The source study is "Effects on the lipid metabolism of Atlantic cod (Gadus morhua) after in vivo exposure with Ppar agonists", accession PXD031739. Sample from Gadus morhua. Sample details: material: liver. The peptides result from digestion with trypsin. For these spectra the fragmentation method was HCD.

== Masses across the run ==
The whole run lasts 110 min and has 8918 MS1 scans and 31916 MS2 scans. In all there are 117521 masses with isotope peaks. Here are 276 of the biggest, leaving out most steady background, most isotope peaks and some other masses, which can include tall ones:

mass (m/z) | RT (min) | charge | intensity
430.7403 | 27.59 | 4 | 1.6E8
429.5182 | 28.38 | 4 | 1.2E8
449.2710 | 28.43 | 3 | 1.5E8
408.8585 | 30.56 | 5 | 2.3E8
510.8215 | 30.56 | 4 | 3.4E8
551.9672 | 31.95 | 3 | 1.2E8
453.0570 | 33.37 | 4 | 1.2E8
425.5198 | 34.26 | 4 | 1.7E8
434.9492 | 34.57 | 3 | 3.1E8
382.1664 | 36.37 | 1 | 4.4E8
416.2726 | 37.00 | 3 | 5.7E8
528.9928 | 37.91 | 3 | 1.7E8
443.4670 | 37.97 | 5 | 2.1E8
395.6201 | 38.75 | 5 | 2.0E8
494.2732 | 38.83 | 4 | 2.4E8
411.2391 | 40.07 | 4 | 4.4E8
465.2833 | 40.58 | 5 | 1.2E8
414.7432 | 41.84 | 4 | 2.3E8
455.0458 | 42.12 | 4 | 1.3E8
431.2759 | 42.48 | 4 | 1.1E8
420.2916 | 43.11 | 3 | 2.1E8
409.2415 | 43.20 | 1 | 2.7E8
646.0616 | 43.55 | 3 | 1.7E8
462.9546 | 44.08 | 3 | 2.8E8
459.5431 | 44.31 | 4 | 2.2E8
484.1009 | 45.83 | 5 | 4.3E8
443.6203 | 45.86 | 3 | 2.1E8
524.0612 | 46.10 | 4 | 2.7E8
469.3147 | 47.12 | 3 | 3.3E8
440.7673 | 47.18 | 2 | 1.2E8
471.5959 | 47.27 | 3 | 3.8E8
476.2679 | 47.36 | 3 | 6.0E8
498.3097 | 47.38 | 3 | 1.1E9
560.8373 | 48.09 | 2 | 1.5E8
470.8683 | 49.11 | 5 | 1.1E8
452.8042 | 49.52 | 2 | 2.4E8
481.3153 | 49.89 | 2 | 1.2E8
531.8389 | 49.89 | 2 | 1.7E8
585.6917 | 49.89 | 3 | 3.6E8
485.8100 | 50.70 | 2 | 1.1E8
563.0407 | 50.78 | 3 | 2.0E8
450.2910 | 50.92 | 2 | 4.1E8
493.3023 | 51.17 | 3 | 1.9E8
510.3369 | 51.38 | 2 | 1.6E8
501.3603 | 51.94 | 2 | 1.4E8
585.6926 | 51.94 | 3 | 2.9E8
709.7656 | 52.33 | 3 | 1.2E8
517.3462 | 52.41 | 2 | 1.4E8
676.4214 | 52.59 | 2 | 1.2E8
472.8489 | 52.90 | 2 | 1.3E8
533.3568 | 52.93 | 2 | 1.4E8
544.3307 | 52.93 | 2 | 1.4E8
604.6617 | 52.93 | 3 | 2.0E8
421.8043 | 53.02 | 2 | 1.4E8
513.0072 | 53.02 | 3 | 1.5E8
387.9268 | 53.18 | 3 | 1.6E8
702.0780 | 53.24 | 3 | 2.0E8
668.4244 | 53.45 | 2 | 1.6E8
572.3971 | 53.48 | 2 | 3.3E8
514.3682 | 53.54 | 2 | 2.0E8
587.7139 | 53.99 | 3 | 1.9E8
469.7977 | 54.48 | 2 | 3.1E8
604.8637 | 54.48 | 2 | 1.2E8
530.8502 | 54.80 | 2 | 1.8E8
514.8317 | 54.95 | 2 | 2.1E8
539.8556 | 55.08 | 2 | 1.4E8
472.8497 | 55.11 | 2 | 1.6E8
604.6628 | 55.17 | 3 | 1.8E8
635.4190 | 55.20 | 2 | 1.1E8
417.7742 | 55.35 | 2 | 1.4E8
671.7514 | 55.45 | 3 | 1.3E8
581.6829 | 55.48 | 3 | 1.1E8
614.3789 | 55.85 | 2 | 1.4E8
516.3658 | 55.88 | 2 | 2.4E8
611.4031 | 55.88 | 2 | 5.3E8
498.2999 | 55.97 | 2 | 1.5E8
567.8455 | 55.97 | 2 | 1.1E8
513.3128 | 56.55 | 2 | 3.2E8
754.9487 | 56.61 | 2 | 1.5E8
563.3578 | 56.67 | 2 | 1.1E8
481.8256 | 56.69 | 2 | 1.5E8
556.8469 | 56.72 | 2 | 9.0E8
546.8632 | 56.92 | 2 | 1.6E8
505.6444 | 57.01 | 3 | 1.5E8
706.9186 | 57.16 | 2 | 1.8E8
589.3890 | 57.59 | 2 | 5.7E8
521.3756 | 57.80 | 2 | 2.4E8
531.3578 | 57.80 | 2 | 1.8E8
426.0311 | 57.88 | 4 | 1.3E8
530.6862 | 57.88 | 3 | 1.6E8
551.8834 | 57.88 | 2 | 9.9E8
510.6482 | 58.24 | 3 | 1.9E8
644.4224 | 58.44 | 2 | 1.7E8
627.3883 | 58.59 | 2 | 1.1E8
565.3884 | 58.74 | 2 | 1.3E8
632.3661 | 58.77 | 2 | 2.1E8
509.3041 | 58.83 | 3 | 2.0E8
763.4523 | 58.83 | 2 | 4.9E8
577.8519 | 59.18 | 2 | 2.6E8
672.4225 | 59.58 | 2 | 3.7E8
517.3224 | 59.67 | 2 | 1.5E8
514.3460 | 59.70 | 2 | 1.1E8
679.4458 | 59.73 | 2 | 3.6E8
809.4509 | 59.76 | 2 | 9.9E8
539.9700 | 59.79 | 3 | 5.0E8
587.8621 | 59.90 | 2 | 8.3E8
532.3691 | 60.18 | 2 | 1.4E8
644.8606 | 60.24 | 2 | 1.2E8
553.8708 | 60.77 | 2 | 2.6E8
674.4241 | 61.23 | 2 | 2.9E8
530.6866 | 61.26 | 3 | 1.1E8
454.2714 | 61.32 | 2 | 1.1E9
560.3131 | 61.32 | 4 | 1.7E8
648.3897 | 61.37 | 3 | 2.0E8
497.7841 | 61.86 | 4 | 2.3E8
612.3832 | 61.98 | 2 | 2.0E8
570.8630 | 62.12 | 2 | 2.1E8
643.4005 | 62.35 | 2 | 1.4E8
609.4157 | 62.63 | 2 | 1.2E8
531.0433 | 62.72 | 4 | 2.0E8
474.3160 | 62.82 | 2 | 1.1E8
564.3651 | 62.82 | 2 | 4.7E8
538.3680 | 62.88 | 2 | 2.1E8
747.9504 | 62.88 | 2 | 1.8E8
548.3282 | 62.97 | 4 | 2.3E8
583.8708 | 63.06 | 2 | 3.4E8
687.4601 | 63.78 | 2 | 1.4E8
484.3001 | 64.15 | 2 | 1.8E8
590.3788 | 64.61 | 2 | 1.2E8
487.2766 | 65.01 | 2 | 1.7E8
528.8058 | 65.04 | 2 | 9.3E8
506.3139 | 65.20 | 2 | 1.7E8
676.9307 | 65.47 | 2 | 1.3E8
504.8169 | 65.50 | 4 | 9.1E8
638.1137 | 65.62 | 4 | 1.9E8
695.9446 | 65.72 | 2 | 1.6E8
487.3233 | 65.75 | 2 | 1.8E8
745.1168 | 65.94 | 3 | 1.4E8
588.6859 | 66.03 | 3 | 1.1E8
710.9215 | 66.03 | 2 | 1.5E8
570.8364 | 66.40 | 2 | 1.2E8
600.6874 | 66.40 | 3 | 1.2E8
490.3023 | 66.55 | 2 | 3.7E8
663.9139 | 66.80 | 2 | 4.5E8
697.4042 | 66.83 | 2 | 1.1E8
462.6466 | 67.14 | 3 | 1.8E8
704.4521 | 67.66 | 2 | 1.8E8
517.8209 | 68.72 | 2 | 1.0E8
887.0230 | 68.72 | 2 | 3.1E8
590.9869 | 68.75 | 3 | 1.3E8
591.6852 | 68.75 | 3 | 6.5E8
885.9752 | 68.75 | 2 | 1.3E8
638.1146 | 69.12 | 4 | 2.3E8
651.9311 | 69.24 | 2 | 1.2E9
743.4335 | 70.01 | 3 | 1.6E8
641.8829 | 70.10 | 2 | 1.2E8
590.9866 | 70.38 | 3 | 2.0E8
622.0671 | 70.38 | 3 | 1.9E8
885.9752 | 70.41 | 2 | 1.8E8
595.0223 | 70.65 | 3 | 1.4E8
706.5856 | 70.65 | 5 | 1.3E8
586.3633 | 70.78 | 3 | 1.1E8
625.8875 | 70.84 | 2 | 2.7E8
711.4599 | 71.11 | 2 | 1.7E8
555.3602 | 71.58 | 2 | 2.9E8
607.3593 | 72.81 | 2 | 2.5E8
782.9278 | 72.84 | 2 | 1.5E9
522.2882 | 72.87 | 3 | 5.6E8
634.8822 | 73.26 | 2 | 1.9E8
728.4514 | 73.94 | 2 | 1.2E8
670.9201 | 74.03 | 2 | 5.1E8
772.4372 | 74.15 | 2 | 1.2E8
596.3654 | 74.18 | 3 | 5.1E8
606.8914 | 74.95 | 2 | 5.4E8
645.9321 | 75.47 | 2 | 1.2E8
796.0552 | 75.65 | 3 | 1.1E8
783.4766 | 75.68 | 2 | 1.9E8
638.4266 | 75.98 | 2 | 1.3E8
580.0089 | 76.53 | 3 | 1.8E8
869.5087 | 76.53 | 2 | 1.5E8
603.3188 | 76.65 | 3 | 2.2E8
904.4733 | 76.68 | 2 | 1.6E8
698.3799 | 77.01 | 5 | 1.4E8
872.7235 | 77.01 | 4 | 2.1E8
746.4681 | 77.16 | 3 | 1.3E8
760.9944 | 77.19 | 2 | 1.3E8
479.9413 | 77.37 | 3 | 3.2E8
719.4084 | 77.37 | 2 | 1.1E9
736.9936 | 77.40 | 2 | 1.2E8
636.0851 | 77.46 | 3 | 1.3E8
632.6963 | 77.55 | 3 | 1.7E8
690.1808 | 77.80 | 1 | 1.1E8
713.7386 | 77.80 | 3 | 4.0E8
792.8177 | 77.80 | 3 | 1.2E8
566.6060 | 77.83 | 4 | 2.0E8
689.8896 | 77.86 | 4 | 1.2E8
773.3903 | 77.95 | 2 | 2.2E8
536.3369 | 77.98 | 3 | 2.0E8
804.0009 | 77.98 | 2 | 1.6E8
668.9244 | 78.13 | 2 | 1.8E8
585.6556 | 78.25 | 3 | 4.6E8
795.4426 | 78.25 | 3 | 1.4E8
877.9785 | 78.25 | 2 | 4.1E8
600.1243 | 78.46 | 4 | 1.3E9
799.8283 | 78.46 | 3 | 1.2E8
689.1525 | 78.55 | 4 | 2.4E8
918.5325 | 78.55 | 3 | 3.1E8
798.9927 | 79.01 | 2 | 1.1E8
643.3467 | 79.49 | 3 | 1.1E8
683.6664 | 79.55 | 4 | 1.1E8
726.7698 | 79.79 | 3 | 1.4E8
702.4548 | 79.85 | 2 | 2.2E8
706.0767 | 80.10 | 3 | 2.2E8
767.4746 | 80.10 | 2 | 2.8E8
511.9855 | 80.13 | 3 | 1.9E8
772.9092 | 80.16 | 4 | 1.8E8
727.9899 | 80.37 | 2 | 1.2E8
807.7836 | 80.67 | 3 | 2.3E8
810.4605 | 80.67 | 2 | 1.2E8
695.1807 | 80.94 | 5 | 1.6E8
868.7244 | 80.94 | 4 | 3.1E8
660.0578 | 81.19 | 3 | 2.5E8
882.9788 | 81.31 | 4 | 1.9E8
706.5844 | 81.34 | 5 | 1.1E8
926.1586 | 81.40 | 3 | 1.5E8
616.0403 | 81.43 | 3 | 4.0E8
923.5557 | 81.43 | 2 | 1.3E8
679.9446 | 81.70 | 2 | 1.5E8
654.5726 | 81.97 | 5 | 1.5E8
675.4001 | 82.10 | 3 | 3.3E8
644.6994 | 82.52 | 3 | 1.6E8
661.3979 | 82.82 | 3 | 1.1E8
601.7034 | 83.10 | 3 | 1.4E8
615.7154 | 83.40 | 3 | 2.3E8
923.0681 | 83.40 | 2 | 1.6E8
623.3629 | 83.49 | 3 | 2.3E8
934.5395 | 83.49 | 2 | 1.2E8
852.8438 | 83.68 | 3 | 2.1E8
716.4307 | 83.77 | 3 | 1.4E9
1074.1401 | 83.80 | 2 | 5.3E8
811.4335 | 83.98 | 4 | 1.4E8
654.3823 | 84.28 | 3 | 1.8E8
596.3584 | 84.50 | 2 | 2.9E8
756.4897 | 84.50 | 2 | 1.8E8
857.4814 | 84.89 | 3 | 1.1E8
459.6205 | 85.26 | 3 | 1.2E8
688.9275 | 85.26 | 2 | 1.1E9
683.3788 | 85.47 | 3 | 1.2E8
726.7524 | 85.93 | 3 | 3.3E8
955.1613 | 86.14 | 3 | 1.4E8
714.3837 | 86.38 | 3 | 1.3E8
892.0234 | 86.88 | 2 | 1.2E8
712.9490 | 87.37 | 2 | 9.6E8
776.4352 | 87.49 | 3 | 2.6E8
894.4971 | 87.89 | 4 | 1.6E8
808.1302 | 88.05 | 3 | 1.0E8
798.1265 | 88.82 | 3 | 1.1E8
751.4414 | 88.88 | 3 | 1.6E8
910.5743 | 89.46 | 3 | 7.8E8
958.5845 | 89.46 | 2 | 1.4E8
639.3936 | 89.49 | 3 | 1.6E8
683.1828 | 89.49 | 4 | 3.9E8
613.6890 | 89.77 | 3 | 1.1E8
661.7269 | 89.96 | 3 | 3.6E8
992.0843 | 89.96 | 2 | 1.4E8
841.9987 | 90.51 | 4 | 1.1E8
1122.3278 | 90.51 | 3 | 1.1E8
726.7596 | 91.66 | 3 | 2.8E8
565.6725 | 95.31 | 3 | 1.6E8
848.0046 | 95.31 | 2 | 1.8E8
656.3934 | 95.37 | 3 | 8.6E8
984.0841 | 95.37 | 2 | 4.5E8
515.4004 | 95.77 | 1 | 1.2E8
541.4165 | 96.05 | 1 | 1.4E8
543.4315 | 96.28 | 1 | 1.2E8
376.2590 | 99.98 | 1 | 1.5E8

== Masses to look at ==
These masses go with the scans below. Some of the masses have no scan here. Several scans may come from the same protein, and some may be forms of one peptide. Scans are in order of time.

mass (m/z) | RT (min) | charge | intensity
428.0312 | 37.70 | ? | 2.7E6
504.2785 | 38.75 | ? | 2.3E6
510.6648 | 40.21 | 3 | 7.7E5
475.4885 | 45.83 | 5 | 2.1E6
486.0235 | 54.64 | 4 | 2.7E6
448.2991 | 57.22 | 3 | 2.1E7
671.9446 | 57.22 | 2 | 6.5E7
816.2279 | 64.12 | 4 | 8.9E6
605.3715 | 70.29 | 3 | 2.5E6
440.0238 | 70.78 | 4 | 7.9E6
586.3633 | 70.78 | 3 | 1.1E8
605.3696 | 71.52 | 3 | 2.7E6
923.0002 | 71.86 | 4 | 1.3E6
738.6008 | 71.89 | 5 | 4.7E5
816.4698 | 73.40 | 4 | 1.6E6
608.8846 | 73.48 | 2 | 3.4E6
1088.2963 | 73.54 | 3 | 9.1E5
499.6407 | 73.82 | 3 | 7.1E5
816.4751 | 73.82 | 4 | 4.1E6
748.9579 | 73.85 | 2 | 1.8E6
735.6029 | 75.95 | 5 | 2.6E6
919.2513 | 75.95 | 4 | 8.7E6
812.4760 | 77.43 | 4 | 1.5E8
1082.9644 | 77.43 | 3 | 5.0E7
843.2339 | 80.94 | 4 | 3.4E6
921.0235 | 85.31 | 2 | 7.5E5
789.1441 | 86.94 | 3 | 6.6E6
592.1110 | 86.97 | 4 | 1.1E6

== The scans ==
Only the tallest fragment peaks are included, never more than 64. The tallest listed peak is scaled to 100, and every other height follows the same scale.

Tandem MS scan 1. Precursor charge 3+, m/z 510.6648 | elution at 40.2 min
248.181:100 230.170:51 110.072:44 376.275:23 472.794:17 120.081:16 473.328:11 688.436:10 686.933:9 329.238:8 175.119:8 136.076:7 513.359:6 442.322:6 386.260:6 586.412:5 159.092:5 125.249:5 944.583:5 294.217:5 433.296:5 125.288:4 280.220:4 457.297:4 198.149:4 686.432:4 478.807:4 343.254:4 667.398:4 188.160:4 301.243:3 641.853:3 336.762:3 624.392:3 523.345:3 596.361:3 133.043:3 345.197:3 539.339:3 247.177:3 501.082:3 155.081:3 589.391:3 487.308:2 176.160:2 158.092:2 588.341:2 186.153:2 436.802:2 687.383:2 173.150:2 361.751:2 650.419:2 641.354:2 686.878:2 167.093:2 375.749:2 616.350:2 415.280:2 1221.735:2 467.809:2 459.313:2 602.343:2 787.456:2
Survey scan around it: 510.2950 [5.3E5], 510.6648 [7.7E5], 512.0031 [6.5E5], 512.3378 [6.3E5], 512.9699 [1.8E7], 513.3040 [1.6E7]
Peaks accounted for:
376.275  y1
473.328  y2
586.412  y3
294.217  b1++
415.280  b3++
944.583  b4
472.794  b4++
230.170  tag ion
Peptide: [+229.1629]-K[+229.1629]IEDLPK[+229.1629] - 0.90
From: Elongation factor 1-alpha (A8CZC9)

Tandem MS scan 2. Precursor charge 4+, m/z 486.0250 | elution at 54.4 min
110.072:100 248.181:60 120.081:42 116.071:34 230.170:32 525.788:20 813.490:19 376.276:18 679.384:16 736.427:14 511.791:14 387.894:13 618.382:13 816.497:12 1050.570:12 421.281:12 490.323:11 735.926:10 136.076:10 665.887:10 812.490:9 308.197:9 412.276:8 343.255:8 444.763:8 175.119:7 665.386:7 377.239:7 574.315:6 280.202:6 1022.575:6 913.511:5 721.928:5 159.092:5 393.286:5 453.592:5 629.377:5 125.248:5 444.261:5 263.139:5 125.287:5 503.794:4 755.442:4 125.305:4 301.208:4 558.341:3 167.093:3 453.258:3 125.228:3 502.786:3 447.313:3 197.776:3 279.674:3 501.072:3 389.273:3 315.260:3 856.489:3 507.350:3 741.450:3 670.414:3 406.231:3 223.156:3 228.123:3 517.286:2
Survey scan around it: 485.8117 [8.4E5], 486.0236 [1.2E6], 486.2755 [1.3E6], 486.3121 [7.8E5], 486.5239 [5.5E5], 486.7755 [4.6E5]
Peaks accounted for:
116.071  y1
263.139  y2
377.239  b1
490.323  b2
618.382  b3
755.442  b4
856.489  b5
913.511  b6
1050.570  b7
525.788  b7++
574.315  b8++
679.384  b10++
453.258  b10+++
735.926  b11++
1022.575  a7
308.197  internal PPI
421.281  internal PPIL
558.341  internal PPILH
629.377  internal PPILHA
110.072  imm H
120.081  imm F
230.170  tag ion
453.592  b10+++ M+1
736.427  b11++ M+1
Peptide: [+229.1629]-FLQHTGHPPILHAFP - 0.99
From: PrdX deacylase domain-containing protein 1 (prorsd1, A0A8C4ZQ57)

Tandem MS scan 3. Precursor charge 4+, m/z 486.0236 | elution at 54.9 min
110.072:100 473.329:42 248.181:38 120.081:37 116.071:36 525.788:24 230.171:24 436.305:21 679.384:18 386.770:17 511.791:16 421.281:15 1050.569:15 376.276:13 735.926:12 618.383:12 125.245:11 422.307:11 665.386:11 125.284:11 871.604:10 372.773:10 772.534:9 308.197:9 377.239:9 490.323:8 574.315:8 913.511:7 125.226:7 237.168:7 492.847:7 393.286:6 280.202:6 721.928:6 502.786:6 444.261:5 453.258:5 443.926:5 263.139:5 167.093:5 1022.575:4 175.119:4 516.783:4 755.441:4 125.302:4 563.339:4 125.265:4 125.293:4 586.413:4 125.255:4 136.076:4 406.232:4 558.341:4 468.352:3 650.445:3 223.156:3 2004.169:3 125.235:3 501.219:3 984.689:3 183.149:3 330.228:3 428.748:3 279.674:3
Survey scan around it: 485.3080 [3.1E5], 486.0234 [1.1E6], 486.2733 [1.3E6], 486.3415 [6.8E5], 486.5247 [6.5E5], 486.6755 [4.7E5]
The same precursor as scan 2. Shared peaks include that scan's b7, b7++, b8++, b10++, b10+++, b11++, y1 and y2.
Peaks accounted for:
116.071  y1
263.139  y2
377.239  b1
490.323  b2
618.383  b3
755.441  b4
428.748  b5++
913.511  b6
1050.569  b7
525.788  b7++
574.315  b8++
679.384  b10++
453.258  b10+++
735.926  b11++
516.783  b7-H2O++
1022.575  a7
308.197  internal PPI
421.281  internal PPIL
558.341  internal PPILH
110.072  imm H
120.081  imm F
230.171  tag ion
Peptide: [+229.1629]-FLQHTGHPPILHAFP - 0.99
From: PrdX deacylase domain-containing protein 1 (prorsd1, A0A8C4ZQ57)

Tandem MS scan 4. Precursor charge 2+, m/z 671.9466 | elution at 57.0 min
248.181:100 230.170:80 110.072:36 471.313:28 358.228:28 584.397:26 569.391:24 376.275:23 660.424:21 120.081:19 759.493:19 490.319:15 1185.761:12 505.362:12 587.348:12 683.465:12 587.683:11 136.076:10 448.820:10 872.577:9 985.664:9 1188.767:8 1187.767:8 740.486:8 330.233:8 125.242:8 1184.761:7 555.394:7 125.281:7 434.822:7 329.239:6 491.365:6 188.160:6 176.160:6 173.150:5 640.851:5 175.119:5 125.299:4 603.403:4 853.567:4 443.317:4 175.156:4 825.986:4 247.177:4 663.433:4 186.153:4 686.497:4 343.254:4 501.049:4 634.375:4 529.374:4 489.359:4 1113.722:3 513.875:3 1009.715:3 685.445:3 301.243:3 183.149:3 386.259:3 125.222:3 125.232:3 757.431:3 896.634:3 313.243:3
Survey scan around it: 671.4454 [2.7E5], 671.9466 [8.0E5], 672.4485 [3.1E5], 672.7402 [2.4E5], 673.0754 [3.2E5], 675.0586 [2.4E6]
Peaks accounted for:
376.275  y1
490.319  y2
603.403  y3
660.424  y4
759.493  y5
872.577  y6
985.664  y7
358.228  b1
471.313  b2
584.397  b3
683.465  b4
740.486  b5
853.567  b6
330.233  a1
443.317  a2
663.433  precursor-NH3++
230.170  tag ion
Peptide: [+229.1629]-QLIVGINK[+229.1629] - 0.99
From: Elongation factor 1-alpha (A8CZC9)

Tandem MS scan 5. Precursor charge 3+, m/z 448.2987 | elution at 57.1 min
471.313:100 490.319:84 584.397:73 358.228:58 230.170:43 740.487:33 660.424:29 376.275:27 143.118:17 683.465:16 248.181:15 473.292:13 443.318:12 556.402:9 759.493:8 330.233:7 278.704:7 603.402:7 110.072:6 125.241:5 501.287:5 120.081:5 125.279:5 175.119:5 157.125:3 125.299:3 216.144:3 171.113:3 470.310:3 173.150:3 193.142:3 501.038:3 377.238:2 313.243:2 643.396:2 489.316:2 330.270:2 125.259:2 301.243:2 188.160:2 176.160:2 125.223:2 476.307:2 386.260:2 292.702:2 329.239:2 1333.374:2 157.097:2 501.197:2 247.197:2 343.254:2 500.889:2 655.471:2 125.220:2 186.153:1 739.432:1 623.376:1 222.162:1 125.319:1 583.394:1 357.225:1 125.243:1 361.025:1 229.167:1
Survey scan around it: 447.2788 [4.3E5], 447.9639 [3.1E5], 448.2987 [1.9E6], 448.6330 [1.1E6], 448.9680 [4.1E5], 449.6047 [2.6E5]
The same neutral mass as scan 4, in a different charge state and at about the same time. Recurring here: that scan's b3, b4, b5, y1, y2, y3, y4 and y5.
Peaks accounted for:
376.275  y1
490.319  y2
603.402  y3
660.424  y4
759.493  y5
358.228  b1
471.313  b2
584.397  b3
683.465  b4
740.487  b5
473.292  y2-NH3
643.396  y4-NH3
330.233  a1
443.318  a2
556.402  a3
655.471  a4
143.118  internal GI-CO
157.097  internal VG
171.113  internal GI
230.170  tag ion
Peptide: [+229.1629]-QLIVGINK[+229.1629] - 0.99
From: Elongation factor 1-alpha (A8CZC9)

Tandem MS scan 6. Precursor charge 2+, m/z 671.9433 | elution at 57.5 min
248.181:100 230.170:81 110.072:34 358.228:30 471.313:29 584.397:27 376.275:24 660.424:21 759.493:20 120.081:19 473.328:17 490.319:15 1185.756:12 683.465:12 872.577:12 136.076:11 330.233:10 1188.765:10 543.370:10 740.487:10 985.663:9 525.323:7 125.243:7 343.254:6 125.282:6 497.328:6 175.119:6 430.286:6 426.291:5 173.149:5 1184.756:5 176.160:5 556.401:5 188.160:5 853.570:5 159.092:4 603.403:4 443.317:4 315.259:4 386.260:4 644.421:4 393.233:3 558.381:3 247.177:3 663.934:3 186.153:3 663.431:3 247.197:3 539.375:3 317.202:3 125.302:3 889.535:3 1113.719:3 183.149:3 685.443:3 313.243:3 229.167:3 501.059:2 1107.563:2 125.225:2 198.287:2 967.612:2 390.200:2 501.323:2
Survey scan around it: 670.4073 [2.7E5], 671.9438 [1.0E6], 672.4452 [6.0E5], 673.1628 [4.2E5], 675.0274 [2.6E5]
Same neutral mass as scan 5, at another charge and at about the same time. Shared peaks include scan 5's b3, b4, b5, y1, y2, y3, y4 and y5.
Peaks accounted for:
376.275  y1
490.319  y2
603.403  y3
660.424  y4
759.493  y5
872.577  y6
985.663  y7
358.228  b1
471.313  b2
584.397  b3
683.465  b4
740.487  b5
853.570  b6
967.612  b7
330.233  a1
443.317  a2
556.401  a3
663.431  precursor-NH3++
230.170  tag ion
663.934  precursor-NH3++ M+1
Peptide: [+229.1629]-QLIVGINK[+229.1629] - 0.99
From: Elongation factor 1-alpha (A8CZC9)

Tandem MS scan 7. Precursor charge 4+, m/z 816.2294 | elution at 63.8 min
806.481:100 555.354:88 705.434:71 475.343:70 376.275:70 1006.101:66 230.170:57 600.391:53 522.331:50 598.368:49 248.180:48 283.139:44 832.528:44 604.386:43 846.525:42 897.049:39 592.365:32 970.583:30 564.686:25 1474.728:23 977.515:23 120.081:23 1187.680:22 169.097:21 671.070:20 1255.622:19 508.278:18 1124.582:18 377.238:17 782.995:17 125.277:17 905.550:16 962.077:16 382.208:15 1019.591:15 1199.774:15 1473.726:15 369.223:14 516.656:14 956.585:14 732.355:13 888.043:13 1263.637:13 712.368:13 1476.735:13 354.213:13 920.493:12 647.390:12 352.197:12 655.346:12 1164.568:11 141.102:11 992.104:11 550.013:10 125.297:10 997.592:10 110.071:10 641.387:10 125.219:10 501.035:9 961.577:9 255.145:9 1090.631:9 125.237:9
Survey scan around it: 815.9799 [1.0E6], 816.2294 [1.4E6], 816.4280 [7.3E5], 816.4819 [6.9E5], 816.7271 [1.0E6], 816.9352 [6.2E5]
Peaks accounted for:
376.275  y1
475.343  y2
604.386  y3
705.434  y4
806.481  y5
905.550  y6
1019.591  y7
1090.631  y8
1187.680  y9
1199.774  b7
600.391  b7++
283.139  internal PAN
382.208  internal PANV
120.081  imm F
230.170  tag ion
Peptide: [+229.1629]-VETGILK[+229.1629]PNM[+15.9949]VVTFAPANVTTEVK[+229.1629] - 0.90
From: Elongation factor 1-alpha (A8CZC9)
Another precursor seems to contribute: [+229.1629]-FMFGPGPSNVPPR, 2+, precursor 816.43. Ions: y3 369.223, b2 508.278, b3 655.346, b4 712.368, y9 920.493, y10 977.515, y11 1124.582, b9 1164.568, y12 1255.622, b10 1263.637

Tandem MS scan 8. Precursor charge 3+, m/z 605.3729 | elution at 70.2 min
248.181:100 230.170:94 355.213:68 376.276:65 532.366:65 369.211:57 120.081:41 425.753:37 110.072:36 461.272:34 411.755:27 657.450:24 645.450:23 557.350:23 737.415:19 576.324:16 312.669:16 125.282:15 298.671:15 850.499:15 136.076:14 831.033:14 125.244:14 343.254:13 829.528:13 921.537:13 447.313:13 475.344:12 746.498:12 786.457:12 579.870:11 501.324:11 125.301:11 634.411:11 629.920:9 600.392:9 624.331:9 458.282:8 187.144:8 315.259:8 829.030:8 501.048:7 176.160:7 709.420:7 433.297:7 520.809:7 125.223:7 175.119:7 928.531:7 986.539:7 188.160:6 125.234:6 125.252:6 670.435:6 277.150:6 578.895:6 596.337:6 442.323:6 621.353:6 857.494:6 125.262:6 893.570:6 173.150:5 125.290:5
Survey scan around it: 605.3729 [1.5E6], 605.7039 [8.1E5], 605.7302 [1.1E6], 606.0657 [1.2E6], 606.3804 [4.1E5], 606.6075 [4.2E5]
Peaks accounted for:
376.276  y1
475.344  y2
532.366  y3
645.450  y4
746.498  y5
893.570  y6
277.150  b2++
624.331  b3
312.669  b3++
737.415  b4
369.211  b4++
850.499  b5
425.753  b5++
921.537  b6
461.272  b6++
576.324  b8-H2O++
596.337  a3
709.420  a4
110.072  imm H
120.081  imm F
230.170  tag ion
Peptide: [+229.1629]-EH[+57.0215]ALLAFTLGVK[+229.1629] - 0.35
From: Elongation factor 1-alpha (A8CZC9), if the peptide is right

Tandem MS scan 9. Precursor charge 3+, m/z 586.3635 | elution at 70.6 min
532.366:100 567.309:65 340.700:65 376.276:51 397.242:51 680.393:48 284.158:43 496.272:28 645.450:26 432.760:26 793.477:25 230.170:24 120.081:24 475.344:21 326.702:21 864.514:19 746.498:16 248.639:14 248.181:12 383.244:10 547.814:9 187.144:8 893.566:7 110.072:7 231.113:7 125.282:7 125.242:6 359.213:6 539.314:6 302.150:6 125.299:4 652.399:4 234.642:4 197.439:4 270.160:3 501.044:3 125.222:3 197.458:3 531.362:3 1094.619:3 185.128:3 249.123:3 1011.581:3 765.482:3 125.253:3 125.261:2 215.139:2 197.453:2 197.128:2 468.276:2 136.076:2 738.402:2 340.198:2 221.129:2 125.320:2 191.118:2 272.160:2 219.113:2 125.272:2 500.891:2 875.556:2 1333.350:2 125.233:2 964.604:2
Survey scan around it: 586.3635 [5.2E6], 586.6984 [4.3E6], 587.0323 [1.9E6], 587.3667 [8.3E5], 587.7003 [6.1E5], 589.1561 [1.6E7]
Peaks accounted for:
376.276  y1
475.344  y2
532.366  y3
645.450  y4
746.498  y5
893.566  y6
964.604  y7
359.213  b1
496.272  b2
248.639  b2++
567.309  b3
284.158  b3++
680.393  b4
340.700  b4++
793.477  b5
397.242  b5++
864.514  b6
432.760  b6++
1011.581  b7
875.556  y6-H2O
1094.619  b8-H2O
547.814  b8-H2O++
468.276  a2
539.314  a3
652.399  a4
765.482  a5
185.128  internal AL
187.144  internal TL-CO
191.118  internal AF-CO
197.128  internal TL-H2O
215.139  internal TL
219.113  internal AF
221.129  internal FT-CO
231.113  internal FT-H2O
249.123  internal FT
272.160  internal TLG
110.072  imm H
120.081  imm F
230.170  tag ion
Peptide: [+229.1629]-EHALLAFTLGVK[+229.1629] - 0.99
From: Elongation factor 1-alpha (A8CZC9)

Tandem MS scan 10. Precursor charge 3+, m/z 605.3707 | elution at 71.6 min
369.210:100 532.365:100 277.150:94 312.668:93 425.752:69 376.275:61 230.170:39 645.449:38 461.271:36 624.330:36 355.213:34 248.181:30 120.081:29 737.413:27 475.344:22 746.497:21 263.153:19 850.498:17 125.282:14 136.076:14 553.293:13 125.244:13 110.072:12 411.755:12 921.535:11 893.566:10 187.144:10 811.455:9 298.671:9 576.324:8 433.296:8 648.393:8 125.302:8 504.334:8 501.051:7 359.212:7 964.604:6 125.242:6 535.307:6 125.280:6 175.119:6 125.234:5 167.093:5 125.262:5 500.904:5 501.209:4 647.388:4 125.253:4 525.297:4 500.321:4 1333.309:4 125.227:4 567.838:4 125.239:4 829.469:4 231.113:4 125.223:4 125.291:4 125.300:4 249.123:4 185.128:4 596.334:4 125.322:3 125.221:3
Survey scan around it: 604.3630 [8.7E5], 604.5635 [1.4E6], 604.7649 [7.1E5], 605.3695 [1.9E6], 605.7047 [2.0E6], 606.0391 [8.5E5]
Relative to scan 9, the neutral mass is about 57.02 Da heavier. Shared peaks include scan 9's b1, y1, y2, y3, y4, y5, y6 and y7. Moved by the same mass, divided by the ion's charge: that scan's b2 to 553.293, b2++ to 277.150, b3 to 624.330, b3++ to 312.668, b4 to 737.413.
Peaks accounted for:
376.275  y1
475.344  y2
532.365  y3
645.449  y4
746.497  y5
893.566  y6
964.604  y7
359.212  b1
553.293  b2
277.150  b2++
624.330  b3
312.668  b3++
737.413  b4
369.210  b4++
850.498  b5
425.752  b5++
921.535  b6
461.271  b6++
576.324  b8-H2O++
525.297  a2
596.334  a3
185.128  internal AL
231.113  internal FT-H2O
249.123  internal FT
110.072  imm H
120.081  imm F
230.170  tag ion
Peptide: [+229.1629]-EH[+57.0215]ALLAFTLGVK[+229.1629] - 0.75
From: Elongation factor 1-alpha (A8CZC9), if the peptide is right

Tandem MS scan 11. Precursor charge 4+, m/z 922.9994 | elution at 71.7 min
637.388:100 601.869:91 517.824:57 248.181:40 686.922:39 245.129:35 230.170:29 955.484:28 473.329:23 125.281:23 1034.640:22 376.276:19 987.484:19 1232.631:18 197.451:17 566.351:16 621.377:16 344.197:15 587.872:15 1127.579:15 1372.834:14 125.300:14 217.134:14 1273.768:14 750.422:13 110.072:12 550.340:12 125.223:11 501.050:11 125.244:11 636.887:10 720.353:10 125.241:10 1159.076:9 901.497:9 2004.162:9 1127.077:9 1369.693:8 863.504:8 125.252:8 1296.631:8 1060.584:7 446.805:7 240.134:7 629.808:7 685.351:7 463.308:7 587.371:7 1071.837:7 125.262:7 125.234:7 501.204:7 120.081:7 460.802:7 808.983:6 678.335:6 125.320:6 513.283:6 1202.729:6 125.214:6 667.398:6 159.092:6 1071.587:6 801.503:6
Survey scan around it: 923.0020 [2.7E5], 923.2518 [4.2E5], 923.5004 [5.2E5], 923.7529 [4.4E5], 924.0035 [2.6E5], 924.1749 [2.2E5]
Peaks accounted for:
376.276  y1
463.308  y2
550.340  y3
621.377  y4
750.422  y5
863.504  y6
1296.631  y10
987.484  y16++
1159.076  y19++
460.802  b4++
1034.640  b5
517.824  b5++
566.351  b6++
1202.729  b7
601.869  b7++
1273.768  b8
637.388  b8++
1372.834  b9
686.922  b9++
808.983  b11++
1060.584  y8-CH4SO
1232.631  y10-CH4SO
1369.693  y11-CH4SO
955.484  y16-CH4SO++
1127.077  y19-CH4SO++
217.134  internal PF-CO
240.134  internal PAA
245.129  internal PF
344.197  internal VPF
678.335  internal PISGWH
110.072  imm H
120.081  imm F
159.092  imm W
230.170  tag ion
1127.579  y19-CH4SO++ M+1
Peptide: [+229.1629]-K[+229.1629]IGYNPAAVPFVPISGWHGDNM[+15.9949]LEASSK[+229.1629] - 0.99
From: Elongation factor 1-alpha (A8CZC9)

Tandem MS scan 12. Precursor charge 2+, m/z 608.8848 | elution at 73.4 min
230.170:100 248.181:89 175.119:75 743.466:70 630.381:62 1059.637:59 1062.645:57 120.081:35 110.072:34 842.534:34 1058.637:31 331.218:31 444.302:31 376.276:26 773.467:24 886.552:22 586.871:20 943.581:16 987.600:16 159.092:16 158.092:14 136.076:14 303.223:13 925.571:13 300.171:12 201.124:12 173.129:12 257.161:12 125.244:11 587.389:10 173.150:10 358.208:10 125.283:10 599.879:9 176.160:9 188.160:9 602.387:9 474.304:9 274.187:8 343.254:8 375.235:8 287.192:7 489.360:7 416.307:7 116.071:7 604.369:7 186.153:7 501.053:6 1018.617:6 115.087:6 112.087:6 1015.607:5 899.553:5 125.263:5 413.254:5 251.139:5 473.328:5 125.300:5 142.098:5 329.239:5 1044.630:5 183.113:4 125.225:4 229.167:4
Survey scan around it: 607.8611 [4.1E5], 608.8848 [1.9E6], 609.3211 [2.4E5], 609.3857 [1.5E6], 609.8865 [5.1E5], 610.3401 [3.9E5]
Peaks accounted for:
175.119  y1
274.187  y2
375.235  y3
474.304  y4
587.389  y5
773.467  y6
886.552  y7
331.218  b1
444.302  b2
630.381  b3
743.466  b4
842.534  b5
943.581  b6
158.092  y1-NH3
257.161  y2-NH3
358.208  y3-NH3
925.571  b6-H2O
303.223  a1
416.307  a2
602.387  a3
599.879  precursor-H2O++
173.129  internal VT-CO
183.113  internal VT-H2O
201.124  internal VT
300.171  internal LW
413.254  internal LWL
112.087  imm R-NH3
159.092  imm W
230.170  tag ion
Peptide: [+229.1629]-TLWLVTVR - 0.99
From: PrdX deacylase domain-containing protein 1 (prorsd1, A0A8C4ZQ57)

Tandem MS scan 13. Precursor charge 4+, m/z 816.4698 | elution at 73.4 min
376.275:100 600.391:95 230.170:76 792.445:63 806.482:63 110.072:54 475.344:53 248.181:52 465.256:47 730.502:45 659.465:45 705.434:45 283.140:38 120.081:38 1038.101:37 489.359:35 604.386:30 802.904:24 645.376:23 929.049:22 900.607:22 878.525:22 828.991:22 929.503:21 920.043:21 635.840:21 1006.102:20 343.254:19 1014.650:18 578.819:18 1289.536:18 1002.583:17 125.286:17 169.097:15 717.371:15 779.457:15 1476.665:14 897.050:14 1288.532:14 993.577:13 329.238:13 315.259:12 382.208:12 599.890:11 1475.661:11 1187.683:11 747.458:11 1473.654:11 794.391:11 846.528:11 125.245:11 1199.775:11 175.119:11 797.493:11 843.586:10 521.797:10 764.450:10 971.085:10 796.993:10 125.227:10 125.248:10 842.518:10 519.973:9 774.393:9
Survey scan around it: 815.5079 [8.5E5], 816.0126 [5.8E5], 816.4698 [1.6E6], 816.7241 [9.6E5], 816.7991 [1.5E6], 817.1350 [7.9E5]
Peaks accounted for:
376.275  y1
475.344  y2
604.386  y3
705.434  y4
806.482  y5
1187.683  y9
329.238  b1
842.518  b6
1199.775  b7
600.391  b7++
779.457  b10++
828.991  b11++
878.525  b12++
929.049  b13++
1002.583  b14++
1038.101  b15++
920.043  b13-H2O++
993.577  b14-H2O++
283.140  internal PAN
382.208  internal PANV
120.081  imm F
230.170  tag ion
Peptide: [+229.1629]-VETGILK[+229.1629]PNM[+15.9949]VVTFAPANVTTEVK[+229.1629] with an M+1 precursor - 0.55 / [+229.1629]-VETGILK[+229.1629]PNM[+15.9949]VVTFAPAN[+0.9840]VTTEVK[+229.1629] - 0.35
Either deamidation, or the instrument picked a heavier isotope.
From: Elongation factor 1-alpha (A8CZC9)

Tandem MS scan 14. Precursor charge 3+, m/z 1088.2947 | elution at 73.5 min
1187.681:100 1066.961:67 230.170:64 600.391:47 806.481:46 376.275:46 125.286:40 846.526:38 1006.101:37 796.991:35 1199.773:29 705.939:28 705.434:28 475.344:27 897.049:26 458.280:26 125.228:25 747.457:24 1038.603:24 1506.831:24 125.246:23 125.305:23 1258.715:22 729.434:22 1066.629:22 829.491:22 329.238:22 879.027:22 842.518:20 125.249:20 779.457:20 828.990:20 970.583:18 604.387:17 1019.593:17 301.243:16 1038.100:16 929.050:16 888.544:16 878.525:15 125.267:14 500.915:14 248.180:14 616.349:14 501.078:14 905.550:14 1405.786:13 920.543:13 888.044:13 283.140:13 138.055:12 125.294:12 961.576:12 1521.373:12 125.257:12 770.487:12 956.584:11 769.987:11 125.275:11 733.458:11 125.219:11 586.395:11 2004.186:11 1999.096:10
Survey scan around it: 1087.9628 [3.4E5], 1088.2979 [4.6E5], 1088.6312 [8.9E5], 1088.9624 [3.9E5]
Peaks accounted for:
376.275  y1
475.344  y2
604.387  y3
705.434  y4
806.481  y5
905.550  y6
1019.593  y7
1187.681  y9
1258.715  y10
1405.786  y11
1506.831  y12
329.238  b1
458.280  b2
616.349  b4
729.434  b5
842.518  b6
1199.773  b7
600.391  b7++
705.939  b9++
779.457  b10++
828.990  b11++
878.525  b12++
929.050  b13++
1038.100  b15++
1999.096  y17-CH4SO
920.543  b13-NH3++
301.243  a1
1066.629  precursor-CH4SO+++
283.140  internal PAN
230.170  tag ion
829.491  b11++ M+1
879.027  b12++ M+1
1038.603  b15++ M+1
1066.961  precursor-CH4SO+++ M+1
Peptide: [+229.1629]-VETGILK[+229.1629]PNM[+15.9949]VVTFAPANVTTEVK[+229.1629] with an M+1 precursor - 0.99
From: Elongation factor 1-alpha (A8CZC9)

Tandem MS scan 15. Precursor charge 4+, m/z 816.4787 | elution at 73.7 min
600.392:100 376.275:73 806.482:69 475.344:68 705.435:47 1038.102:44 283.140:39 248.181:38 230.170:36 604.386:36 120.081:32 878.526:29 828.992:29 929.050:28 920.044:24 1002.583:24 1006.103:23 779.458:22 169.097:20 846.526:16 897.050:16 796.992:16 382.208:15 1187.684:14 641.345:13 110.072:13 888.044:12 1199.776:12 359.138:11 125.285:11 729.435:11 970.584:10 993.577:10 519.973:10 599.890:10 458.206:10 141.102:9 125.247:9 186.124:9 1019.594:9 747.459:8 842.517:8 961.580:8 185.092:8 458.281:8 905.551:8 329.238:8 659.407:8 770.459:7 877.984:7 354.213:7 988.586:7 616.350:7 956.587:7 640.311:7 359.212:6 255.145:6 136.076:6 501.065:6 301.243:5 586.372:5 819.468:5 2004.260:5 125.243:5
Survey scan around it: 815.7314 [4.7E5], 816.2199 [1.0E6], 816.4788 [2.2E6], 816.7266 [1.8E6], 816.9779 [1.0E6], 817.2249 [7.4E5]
Peaks accounted for:
376.275  y1
475.344  y2
604.386  y3
705.435  y4
806.482  y5
905.551  y6
1019.594  y7
1187.684  y9
329.238  b1
458.281  b2
616.350  b4
729.435  b5
842.517  b6
1199.776  b7
600.392  b7++
779.458  b10++
828.992  b11++
878.526  b12++
929.050  b13++
1002.583  b14++
1038.102  b15++
586.372  y3-H2O
770.459  b10-H2O++
920.044  b13-H2O++
993.577  b14-H2O++
301.243  a1
141.102  internal AP-CO
169.097  internal AP
283.140  internal PAN
359.138  internal PNM[+15.9949]
382.208  internal PANV
458.206  internal PNM[+15.9949]V
120.081  imm F
230.170  tag ion
Peptide: [+229.1629]-VETGILK[+229.1629]PNM[+15.9949]VVTFAPANVTTEVK[+229.1629] with an M+1 precursor - 0.98
From: Elongation factor 1-alpha (A8CZC9)

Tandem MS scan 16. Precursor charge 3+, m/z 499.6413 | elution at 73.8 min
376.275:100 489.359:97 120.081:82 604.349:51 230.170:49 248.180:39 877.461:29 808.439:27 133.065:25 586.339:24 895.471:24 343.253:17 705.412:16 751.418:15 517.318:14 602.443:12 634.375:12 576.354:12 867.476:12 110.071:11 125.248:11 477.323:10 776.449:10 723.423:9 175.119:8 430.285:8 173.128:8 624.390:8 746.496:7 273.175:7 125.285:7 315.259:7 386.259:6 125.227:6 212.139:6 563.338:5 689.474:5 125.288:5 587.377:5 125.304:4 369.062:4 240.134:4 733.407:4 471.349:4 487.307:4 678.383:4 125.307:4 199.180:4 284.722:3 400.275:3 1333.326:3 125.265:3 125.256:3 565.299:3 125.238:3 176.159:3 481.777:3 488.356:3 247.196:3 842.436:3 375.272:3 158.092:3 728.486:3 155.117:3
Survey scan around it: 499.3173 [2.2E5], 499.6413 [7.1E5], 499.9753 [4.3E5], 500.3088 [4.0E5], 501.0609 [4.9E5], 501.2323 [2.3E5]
Peaks accounted for:
376.275  y1
489.359  y2
602.443  y3
689.474  y4
746.496  y5
343.253  b1
430.285  b2
517.318  b3
604.349  b4
751.418  b5
808.439  b6
895.471  b7
471.349  y2-H2O
728.486  y5-H2O
586.339  b4-H2O
733.407  b5-H2O
877.461  b7-H2O
315.259  a1
576.354  a4
723.423  a5
867.476  a7
120.081  imm F
230.170  tag ion
Peptide: [+229.1629]-LSSSFGSLLK[+229.1629] - 0.99
From: EMI domain-containing protein (A0A8C5C7I1)

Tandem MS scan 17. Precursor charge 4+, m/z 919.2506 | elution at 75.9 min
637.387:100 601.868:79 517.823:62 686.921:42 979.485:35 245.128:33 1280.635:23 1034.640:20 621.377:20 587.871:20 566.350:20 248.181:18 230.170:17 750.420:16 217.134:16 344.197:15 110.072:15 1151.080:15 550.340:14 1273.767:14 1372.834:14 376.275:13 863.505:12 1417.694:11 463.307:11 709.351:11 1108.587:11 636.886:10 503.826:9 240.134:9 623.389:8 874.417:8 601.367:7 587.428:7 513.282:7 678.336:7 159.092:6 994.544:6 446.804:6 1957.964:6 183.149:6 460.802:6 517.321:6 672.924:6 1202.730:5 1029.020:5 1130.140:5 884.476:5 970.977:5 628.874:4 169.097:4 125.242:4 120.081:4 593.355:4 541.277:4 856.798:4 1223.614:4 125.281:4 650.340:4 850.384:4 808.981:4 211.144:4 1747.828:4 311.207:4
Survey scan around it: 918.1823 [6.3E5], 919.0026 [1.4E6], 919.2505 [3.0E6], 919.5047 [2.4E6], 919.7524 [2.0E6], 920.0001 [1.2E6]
Peaks accounted for:
376.275  y1
463.307  y2
550.340  y3
621.377  y4
750.420  y5
863.505  y6
994.544  y7
1108.587  y8
1223.614  y9
1280.635  y10
1417.694  y11
709.351  y11++
1747.828  y14
874.417  y14++
1957.964  y16
979.485  y16++
1029.020  y17++
1151.080  y19++
587.428  b1
460.802  b4++
1034.640  b5
517.823  b5++
566.350  b6++
1202.730  b7
601.868  b7++
1273.767  b8
637.387  b8++
1372.834  b9
686.921  b9++
808.981  b11++
970.977  y16-NH3++
593.355  b7-NH3++
628.874  b8-NH3++
169.097  internal PA
183.149  internal PI-CO
211.144  internal PI
217.134  internal PF-CO
240.134  internal PAA
245.128  internal PF
344.197  internal VPF
541.277  internal PISGW
678.336  internal PISGWH
110.072  imm H
120.081  imm F
159.092  imm W
230.170  tag ion
Peptide: [+229.1629]-K[+229.1629]IGYNPAAVPFVPISGWHGDNMLEASSK[+229.1629] with an M+1 precursor - 0.99
From: Elongation factor 1-alpha (A8CZC9)

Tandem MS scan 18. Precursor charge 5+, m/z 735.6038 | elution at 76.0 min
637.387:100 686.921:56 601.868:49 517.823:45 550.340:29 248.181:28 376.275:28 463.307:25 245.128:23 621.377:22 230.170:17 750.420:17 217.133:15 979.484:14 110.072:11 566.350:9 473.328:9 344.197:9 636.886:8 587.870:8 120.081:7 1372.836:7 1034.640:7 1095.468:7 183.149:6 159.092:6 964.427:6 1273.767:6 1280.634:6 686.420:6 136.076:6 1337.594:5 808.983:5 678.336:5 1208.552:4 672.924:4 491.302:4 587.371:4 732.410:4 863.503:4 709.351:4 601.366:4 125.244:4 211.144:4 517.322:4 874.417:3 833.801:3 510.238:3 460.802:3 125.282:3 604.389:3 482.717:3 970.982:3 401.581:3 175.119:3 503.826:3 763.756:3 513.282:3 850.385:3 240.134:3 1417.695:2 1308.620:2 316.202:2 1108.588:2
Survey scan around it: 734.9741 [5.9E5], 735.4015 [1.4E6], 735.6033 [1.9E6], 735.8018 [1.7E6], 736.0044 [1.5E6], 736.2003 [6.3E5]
Peaks accounted for:
376.275  y1
463.307  y2
550.340  y3
621.377  y4
750.420  y5
863.503  y6
1108.588  y8
1280.634  y10
1417.695  y11
709.351  y11++
874.417  y14++
979.484  y16++
460.802  b4++
1034.640  b5
517.823  b5++
566.350  b6++
601.868  b7++
1273.767  b8
637.387  b8++
1372.836  b9
686.921  b9++
808.983  b11++
732.410  y5-H2O
183.149  internal PI-CO
211.144  internal PI
217.133  internal PF-CO
240.134  internal PAA
245.128  internal PF
344.197  internal VPF
678.336  internal PISGWH
110.072  imm H
120.081  imm F
136.076  imm Y
159.092  imm W
230.170  tag ion
Peptide: [+229.1629]-K[+229.1629]IGYNPAAVPFVPISGWHGDNMLEASSK[+229.1629] with an M+1 precursor - 0.99
From: Elongation factor 1-alpha (A8CZC9)

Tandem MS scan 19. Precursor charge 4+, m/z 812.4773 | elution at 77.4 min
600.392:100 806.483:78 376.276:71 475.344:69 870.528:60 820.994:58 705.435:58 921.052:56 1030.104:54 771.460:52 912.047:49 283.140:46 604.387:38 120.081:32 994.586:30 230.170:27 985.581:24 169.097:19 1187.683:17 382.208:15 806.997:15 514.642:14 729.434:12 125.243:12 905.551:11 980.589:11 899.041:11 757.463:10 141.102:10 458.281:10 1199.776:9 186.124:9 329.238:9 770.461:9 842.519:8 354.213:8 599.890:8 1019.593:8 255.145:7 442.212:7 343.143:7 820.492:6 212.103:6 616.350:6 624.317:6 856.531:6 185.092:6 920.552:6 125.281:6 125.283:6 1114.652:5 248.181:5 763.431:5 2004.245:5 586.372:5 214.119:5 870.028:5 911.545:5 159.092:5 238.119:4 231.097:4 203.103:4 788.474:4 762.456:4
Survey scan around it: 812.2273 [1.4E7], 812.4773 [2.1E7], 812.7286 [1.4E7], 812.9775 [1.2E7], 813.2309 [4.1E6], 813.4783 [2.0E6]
Peaks accounted for:
376.276  y1
475.344  y2
604.387  y3
705.435  y4
806.483  y5
905.551  y6
1019.593  y7
1187.683  y9
329.238  b1
458.281  b2
616.350  b4
729.434  b5
842.519  b6
1199.776  b7
600.392  b7++
771.460  b10++
820.994  b11++
870.528  b12++
921.052  b13++
994.586  b14++
1030.104  b15++
586.372  y3-H2O
788.474  y5-H2O
762.456  b10-H2O++
912.047  b13-H2O++
985.581  b14-H2O++
141.102  internal AP-CO
169.097  internal AP
185.092  internal TT-H2O
186.124  internal NV-CO
203.103  internal TT
212.103  internal PN
214.119  internal NV
231.097  internal ET
283.140  internal PAN
343.143  internal PNM
382.208  internal PANV
442.212  internal PNMV
120.081  imm F
230.170  tag ion
Peptide: [+229.1629]-VETGILK[+229.1629]PNMVVTFAPANVTTEVK[+229.1629] with an M+1 precursor - 0.99
From: Elongation factor 1-alpha (A8CZC9)

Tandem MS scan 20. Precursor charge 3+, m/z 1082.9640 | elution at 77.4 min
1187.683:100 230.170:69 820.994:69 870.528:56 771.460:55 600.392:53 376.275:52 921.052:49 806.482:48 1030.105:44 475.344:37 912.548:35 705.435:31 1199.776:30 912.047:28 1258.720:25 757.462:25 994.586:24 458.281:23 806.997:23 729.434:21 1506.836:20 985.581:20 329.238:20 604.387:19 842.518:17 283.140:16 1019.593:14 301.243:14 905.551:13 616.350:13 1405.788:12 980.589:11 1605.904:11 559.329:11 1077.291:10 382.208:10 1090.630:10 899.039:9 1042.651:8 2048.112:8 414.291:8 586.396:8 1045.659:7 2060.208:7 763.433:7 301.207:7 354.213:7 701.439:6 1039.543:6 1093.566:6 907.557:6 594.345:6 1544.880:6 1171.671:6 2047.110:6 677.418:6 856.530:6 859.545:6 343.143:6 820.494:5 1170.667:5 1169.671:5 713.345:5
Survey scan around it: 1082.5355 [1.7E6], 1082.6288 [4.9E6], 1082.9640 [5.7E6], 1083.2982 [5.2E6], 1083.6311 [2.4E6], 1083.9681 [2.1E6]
Peaks accounted for:
376.275  y1
475.344  y2
604.387  y3
705.435  y4
806.482  y5
905.551  y6
1019.593  y7
1090.630  y8
1187.683  y9
594.345  y9++
1258.720  y10
1405.788  y11
1506.836  y12
1605.904  y13
2047.110  y17
329.238  b1
458.281  b2
559.329  b3
616.350  b4
729.434  b5
842.518  b6
1199.776  b7
600.392  b7++
771.460  b10++
820.994  b11++
870.528  b12++
921.052  b13++
994.586  b14++
1030.105  b15++
1169.671  y9-H2O
1170.667  y9-NH3
912.047  b13-H2O++
985.581  b14-H2O++
301.243  a1
701.439  a5
283.140  internal PAN
343.143  internal PNM
382.208  internal PANV
230.170  tag ion
912.548  b13-H2O++ M+1
1171.671  y9-NH3 M+1
2048.112  y17 M+1
Peptide: [+229.1629]-VETGILK[+229.1629]PNMVVTFAPANVTTEVK[+229.1629] with an M+1 precursor - 0.99
From: Elongation factor 1-alpha (A8CZC9)

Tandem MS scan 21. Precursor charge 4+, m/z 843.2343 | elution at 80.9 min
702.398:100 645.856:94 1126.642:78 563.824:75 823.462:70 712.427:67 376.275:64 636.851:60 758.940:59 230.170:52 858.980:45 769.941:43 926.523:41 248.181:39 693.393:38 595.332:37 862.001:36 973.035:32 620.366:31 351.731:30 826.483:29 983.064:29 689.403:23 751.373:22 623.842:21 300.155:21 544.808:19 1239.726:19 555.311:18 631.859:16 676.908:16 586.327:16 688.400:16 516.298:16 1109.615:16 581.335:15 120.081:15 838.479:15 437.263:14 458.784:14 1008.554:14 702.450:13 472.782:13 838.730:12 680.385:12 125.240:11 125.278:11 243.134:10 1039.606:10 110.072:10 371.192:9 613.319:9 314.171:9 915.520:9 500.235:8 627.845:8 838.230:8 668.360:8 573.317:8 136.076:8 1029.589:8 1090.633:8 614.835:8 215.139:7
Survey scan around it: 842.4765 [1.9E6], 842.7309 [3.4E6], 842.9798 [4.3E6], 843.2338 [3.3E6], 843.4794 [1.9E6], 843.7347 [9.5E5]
Peaks accounted for:
376.275  y1
689.403  y4
1029.589  y7
1126.642  y8
563.824  y8++
1239.726  y9
620.366  y9++
676.908  y10++
712.427  y11++
769.941  y12++
826.483  y13++
862.001  y14++
926.523  y15++
983.064  y16++
1039.606  y17++
702.450  b2
351.731  b2++
437.263  b4++
472.782  b5++
516.298  b6++
544.808  b7++
595.332  b8++
645.856  b9++
702.398  b10++
758.940  b11++
823.462  b12++
858.980  b13++
915.520  b14++
973.035  b15++
1008.554  b16++
1109.615  y8-NH3
555.311  y8-NH3++
586.327  b8-H2O++
636.851  b9-H2O++
693.393  b10-H2O++
838.230  precursor-H2O++++
838.479  precursor-NH3++++
215.139  internal TL
243.134  internal LE
300.155  internal ALD
314.171  internal LEA
371.192  internal ALDA
230.170  tag ion
838.730  precursor-NH3++++ M+1
Peptide: [+229.1629]-K[+229.1629]DGNASGTTLLEALDAILPPSRPTDK[+229.1629] with an M+2 precursor - 0.99
From: Elongation factor 1-alpha (A8CZC9)

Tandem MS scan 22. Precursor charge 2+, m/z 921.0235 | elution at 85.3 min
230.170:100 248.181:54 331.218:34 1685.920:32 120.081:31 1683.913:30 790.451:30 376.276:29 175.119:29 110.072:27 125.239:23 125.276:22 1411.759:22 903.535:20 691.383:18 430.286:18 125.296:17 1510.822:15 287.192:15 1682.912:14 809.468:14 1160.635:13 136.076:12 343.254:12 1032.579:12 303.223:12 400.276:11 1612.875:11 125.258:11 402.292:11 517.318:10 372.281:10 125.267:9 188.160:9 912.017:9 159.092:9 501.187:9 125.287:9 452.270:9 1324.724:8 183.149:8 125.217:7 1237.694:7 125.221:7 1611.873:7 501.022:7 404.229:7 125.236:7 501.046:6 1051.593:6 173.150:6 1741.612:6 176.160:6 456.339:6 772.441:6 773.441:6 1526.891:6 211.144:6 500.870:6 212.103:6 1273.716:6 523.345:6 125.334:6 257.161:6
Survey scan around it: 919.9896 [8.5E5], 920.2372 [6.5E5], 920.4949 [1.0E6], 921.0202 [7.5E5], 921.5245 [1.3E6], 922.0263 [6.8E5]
Peaks accounted for:
175.119  y1
809.468  y6
1051.593  y8
1237.694  y10
1324.724  y11
1411.759  y12
1510.822  y13
331.218  b1
430.286  b2
517.318  b3
691.383  b5
790.451  b6
903.535  b7
1032.579  b8
1160.635  b9
1273.716  b10
257.161  y2-NH3
404.229  y3-NH3
772.441  b6-H2O
303.223  a1
402.292  a2
912.017  precursor-H2O++
120.081  imm F
230.170  tag ion
773.441  b6-H2O M+1
Peptide: [+229.1629]-TVSSSVIEQLFFVR - 0.99
From: COUP transcription factor 2-like (LOC115558515, A0A8C4ZWA5)

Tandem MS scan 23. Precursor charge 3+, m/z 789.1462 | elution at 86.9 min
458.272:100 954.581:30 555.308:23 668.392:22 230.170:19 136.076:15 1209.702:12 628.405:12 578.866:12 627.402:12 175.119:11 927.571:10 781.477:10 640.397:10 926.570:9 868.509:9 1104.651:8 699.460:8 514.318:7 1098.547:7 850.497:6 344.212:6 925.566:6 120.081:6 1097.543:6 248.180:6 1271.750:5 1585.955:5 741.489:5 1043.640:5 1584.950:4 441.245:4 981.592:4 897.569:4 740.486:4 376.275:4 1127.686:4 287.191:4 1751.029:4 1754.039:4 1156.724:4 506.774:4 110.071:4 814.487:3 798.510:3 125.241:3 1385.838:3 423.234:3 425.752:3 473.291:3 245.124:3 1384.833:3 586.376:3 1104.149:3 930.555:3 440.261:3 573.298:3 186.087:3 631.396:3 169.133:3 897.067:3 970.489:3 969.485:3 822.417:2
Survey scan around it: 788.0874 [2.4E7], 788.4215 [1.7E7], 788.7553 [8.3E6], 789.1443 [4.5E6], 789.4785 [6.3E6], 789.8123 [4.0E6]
Peaks accounted for:
175.119  y1
458.272  y4
573.298  y5
930.555  y6
1043.640  y7
1156.724  y8
578.866  y8++
1271.750  y9
1384.833  y10
1584.950  y12
287.191  b1
344.212  b2
555.308  b4
668.392  b5
781.477  b6
868.509  b7
981.592  b8
1209.702  b10
897.067  b13++
954.581  b14++
245.124  y2-NH3
440.261  y4-H2O
441.245  y4-NH3
850.497  b7-H2O
640.397  a5
473.291  internal K[+229.1629]D
586.376  internal IK[+229.1629]D
699.460  internal DIIK[+229.1629]
230.170  tag ion
897.569  b13++ M+1
1385.838  y10 M+1
1585.955  y12 M+1
Peptide: [+229.1629]-GGPNIISLLDIIK[+229.1629]DPVSR - 0.99
From: Casein kinase II subunit alpha-like (LOC115545522, A0A8C5C8Y3)
Another precursor seems to contribute: [+229.1629]-QGVLLGQYLGAFSLM[+15.9949]DTFR, 3+, precursor 787.75. Ions: y3 423.234, b3 514.318, b4 627.402, b5 740.486, b7 925.566

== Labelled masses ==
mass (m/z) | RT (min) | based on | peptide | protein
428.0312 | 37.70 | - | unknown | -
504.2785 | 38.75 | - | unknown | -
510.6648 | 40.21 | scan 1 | [+229.1629]-K[+229.1629]IEDLPK[+229.1629] | Elongation factor 1-alpha (A8CZC9)
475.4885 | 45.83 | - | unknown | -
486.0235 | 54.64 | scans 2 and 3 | [+229.1629]-FLQHTGHPPILHAFP | prorsd1
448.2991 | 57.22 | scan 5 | [+229.1629]-QLIVGINK[+229.1629] | Elongation factor 1-alpha (A8CZC9)
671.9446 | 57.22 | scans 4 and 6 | [+229.1629]-QLIVGINK[+229.1629] | Elongation factor 1-alpha (A8CZC9)
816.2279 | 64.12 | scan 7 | [+229.1629]-VETGILK[+229.1629]PNM[+15.9949]VVTFAPANVTTEVK[+229.1629] | Elongation factor 1-alpha (A8CZC9)
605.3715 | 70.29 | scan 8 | [+229.1629]-EH[+57.0215]ALLAFTLGVK[+229.1629] (only a guess) | Elongation factor 1-alpha (A8CZC9), if the peptide is right
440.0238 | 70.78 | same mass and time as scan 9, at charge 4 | [+229.1629]-EHALLAFTLGVK[+229.1629] | Elongation factor 1-alpha (A8CZC9)
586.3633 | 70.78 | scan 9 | [+229.1629]-EHALLAFTLGVK[+229.1629] | Elongation factor 1-alpha (A8CZC9)
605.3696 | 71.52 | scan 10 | [+229.1629]-EH[+57.0215]ALLAFTLGVK[+229.1629] (uncertain) | Elongation factor 1-alpha (A8CZC9), if the peptide is right
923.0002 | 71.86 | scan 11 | [+229.1629]-K[+229.1629]IGYNPAAVPFVPISGWHGDNM[+15.9949]LEASSK[+229.1629] | Elongation factor 1-alpha (A8CZC9)
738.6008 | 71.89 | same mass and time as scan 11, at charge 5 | [+229.1629]-K[+229.1629]IGYNPAAVPFVPISGWHGDNM[+15.9949]LEASSK[+229.1629] | Elongation factor 1-alpha (A8CZC9)
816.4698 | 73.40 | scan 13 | [+229.1629]-VETGILK[+229.1629]PNM[+15.9949]VVTFAPANVTTEVK[+229.1629] with an M+1 precursor (uncertain) | Elongation factor 1-alpha (A8CZC9)
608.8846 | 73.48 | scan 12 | [+229.1629]-TLWLVTVR | prorsd1
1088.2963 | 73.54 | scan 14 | [+229.1629]-VETGILK[+229.1629]PNM[+15.9949]VVTFAPANVTTEVK[+229.1629] with an M+1 precursor | Elongation factor 1-alpha (A8CZC9)
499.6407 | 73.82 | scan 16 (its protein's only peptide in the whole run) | [+229.1629]-LSSSFGSLLK[+229.1629] | EMI domain-containing protein (A0A8C5C7I1) (rests on one peptide)
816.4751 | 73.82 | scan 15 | [+229.1629]-VETGILK[+229.1629]PNM[+15.9949]VVTFAPANVTTEVK[+229.1629] with an M+1 precursor | Elongation factor 1-alpha (A8CZC9)
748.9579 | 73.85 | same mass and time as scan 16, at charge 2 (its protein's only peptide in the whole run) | [+229.1629]-LSSSFGSLLK[+229.1629] | EMI domain-containing protein (A0A8C5C7I1) (rests on one peptide)
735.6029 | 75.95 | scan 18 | [+229.1629]-K[+229.1629]IGYNPAAVPFVPISGWHGDNMLEASSK[+229.1629] with an M+1 precursor | Elongation factor 1-alpha (A8CZC9)
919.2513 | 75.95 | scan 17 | [+229.1629]-K[+229.1629]IGYNPAAVPFVPISGWHGDNMLEASSK[+229.1629] with an M+1 precursor | Elongation factor 1-alpha (A8CZC9)
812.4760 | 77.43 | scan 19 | [+229.1629]-VETGILK[+229.1629]PNMVVTFAPANVTTEVK[+229.1629] with an M+1 precursor | Elongation factor 1-alpha (A8CZC9)
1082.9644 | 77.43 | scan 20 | [+229.1629]-VETGILK[+229.1629]PNMVVTFAPANVTTEVK[+229.1629] with an M+1 precursor | Elongation factor 1-alpha (A8CZC9)
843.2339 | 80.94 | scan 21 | [+229.1629]-K[+229.1629]DGNASGTTLLEALDAILPPSRPTDK[+229.1629] with an M+2 precursor | Elongation factor 1-alpha (A8CZC9)
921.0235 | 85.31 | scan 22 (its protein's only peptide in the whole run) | [+229.1629]-TVSSSVIEQLFFVR | COUP transcription factor 2-like (A0A8C4ZWA5) (rests on one peptide)
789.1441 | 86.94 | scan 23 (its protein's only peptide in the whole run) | [+229.1629]-GGPNIISLLDIIK[+229.1629]DPVSR | Casein kinase II subunit alpha-like (A0A8C5C8Y3) (rests on one peptide)
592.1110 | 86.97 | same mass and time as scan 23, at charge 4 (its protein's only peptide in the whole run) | [+229.1629]-GGPNIISLLDIIK[+229.1629]DPVSR | Casein kinase II subunit alpha-like (A0A8C5C8Y3) (rests on one peptide)

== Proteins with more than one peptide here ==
- Scans 1, 4, 5, 6, 7, 9, 11, 13, 14, 15, 17, 18, 19, 20 and 21: 6 peptides of Elongation factor 1-alpha (A8CZC9). These scans cover residues 135-154, 180-207, 219-244, 267-290 and 386-392 of its 461 residues. Scans 8 and 10 may belong here too.
- Scans 2, 3 and 12: 2 peptides of PrdX deacylase domain-containing protein 1 (prorsd1, A0A8C4ZQ57). These scans cover residues 59-66 and 156-170 of its 170 residues.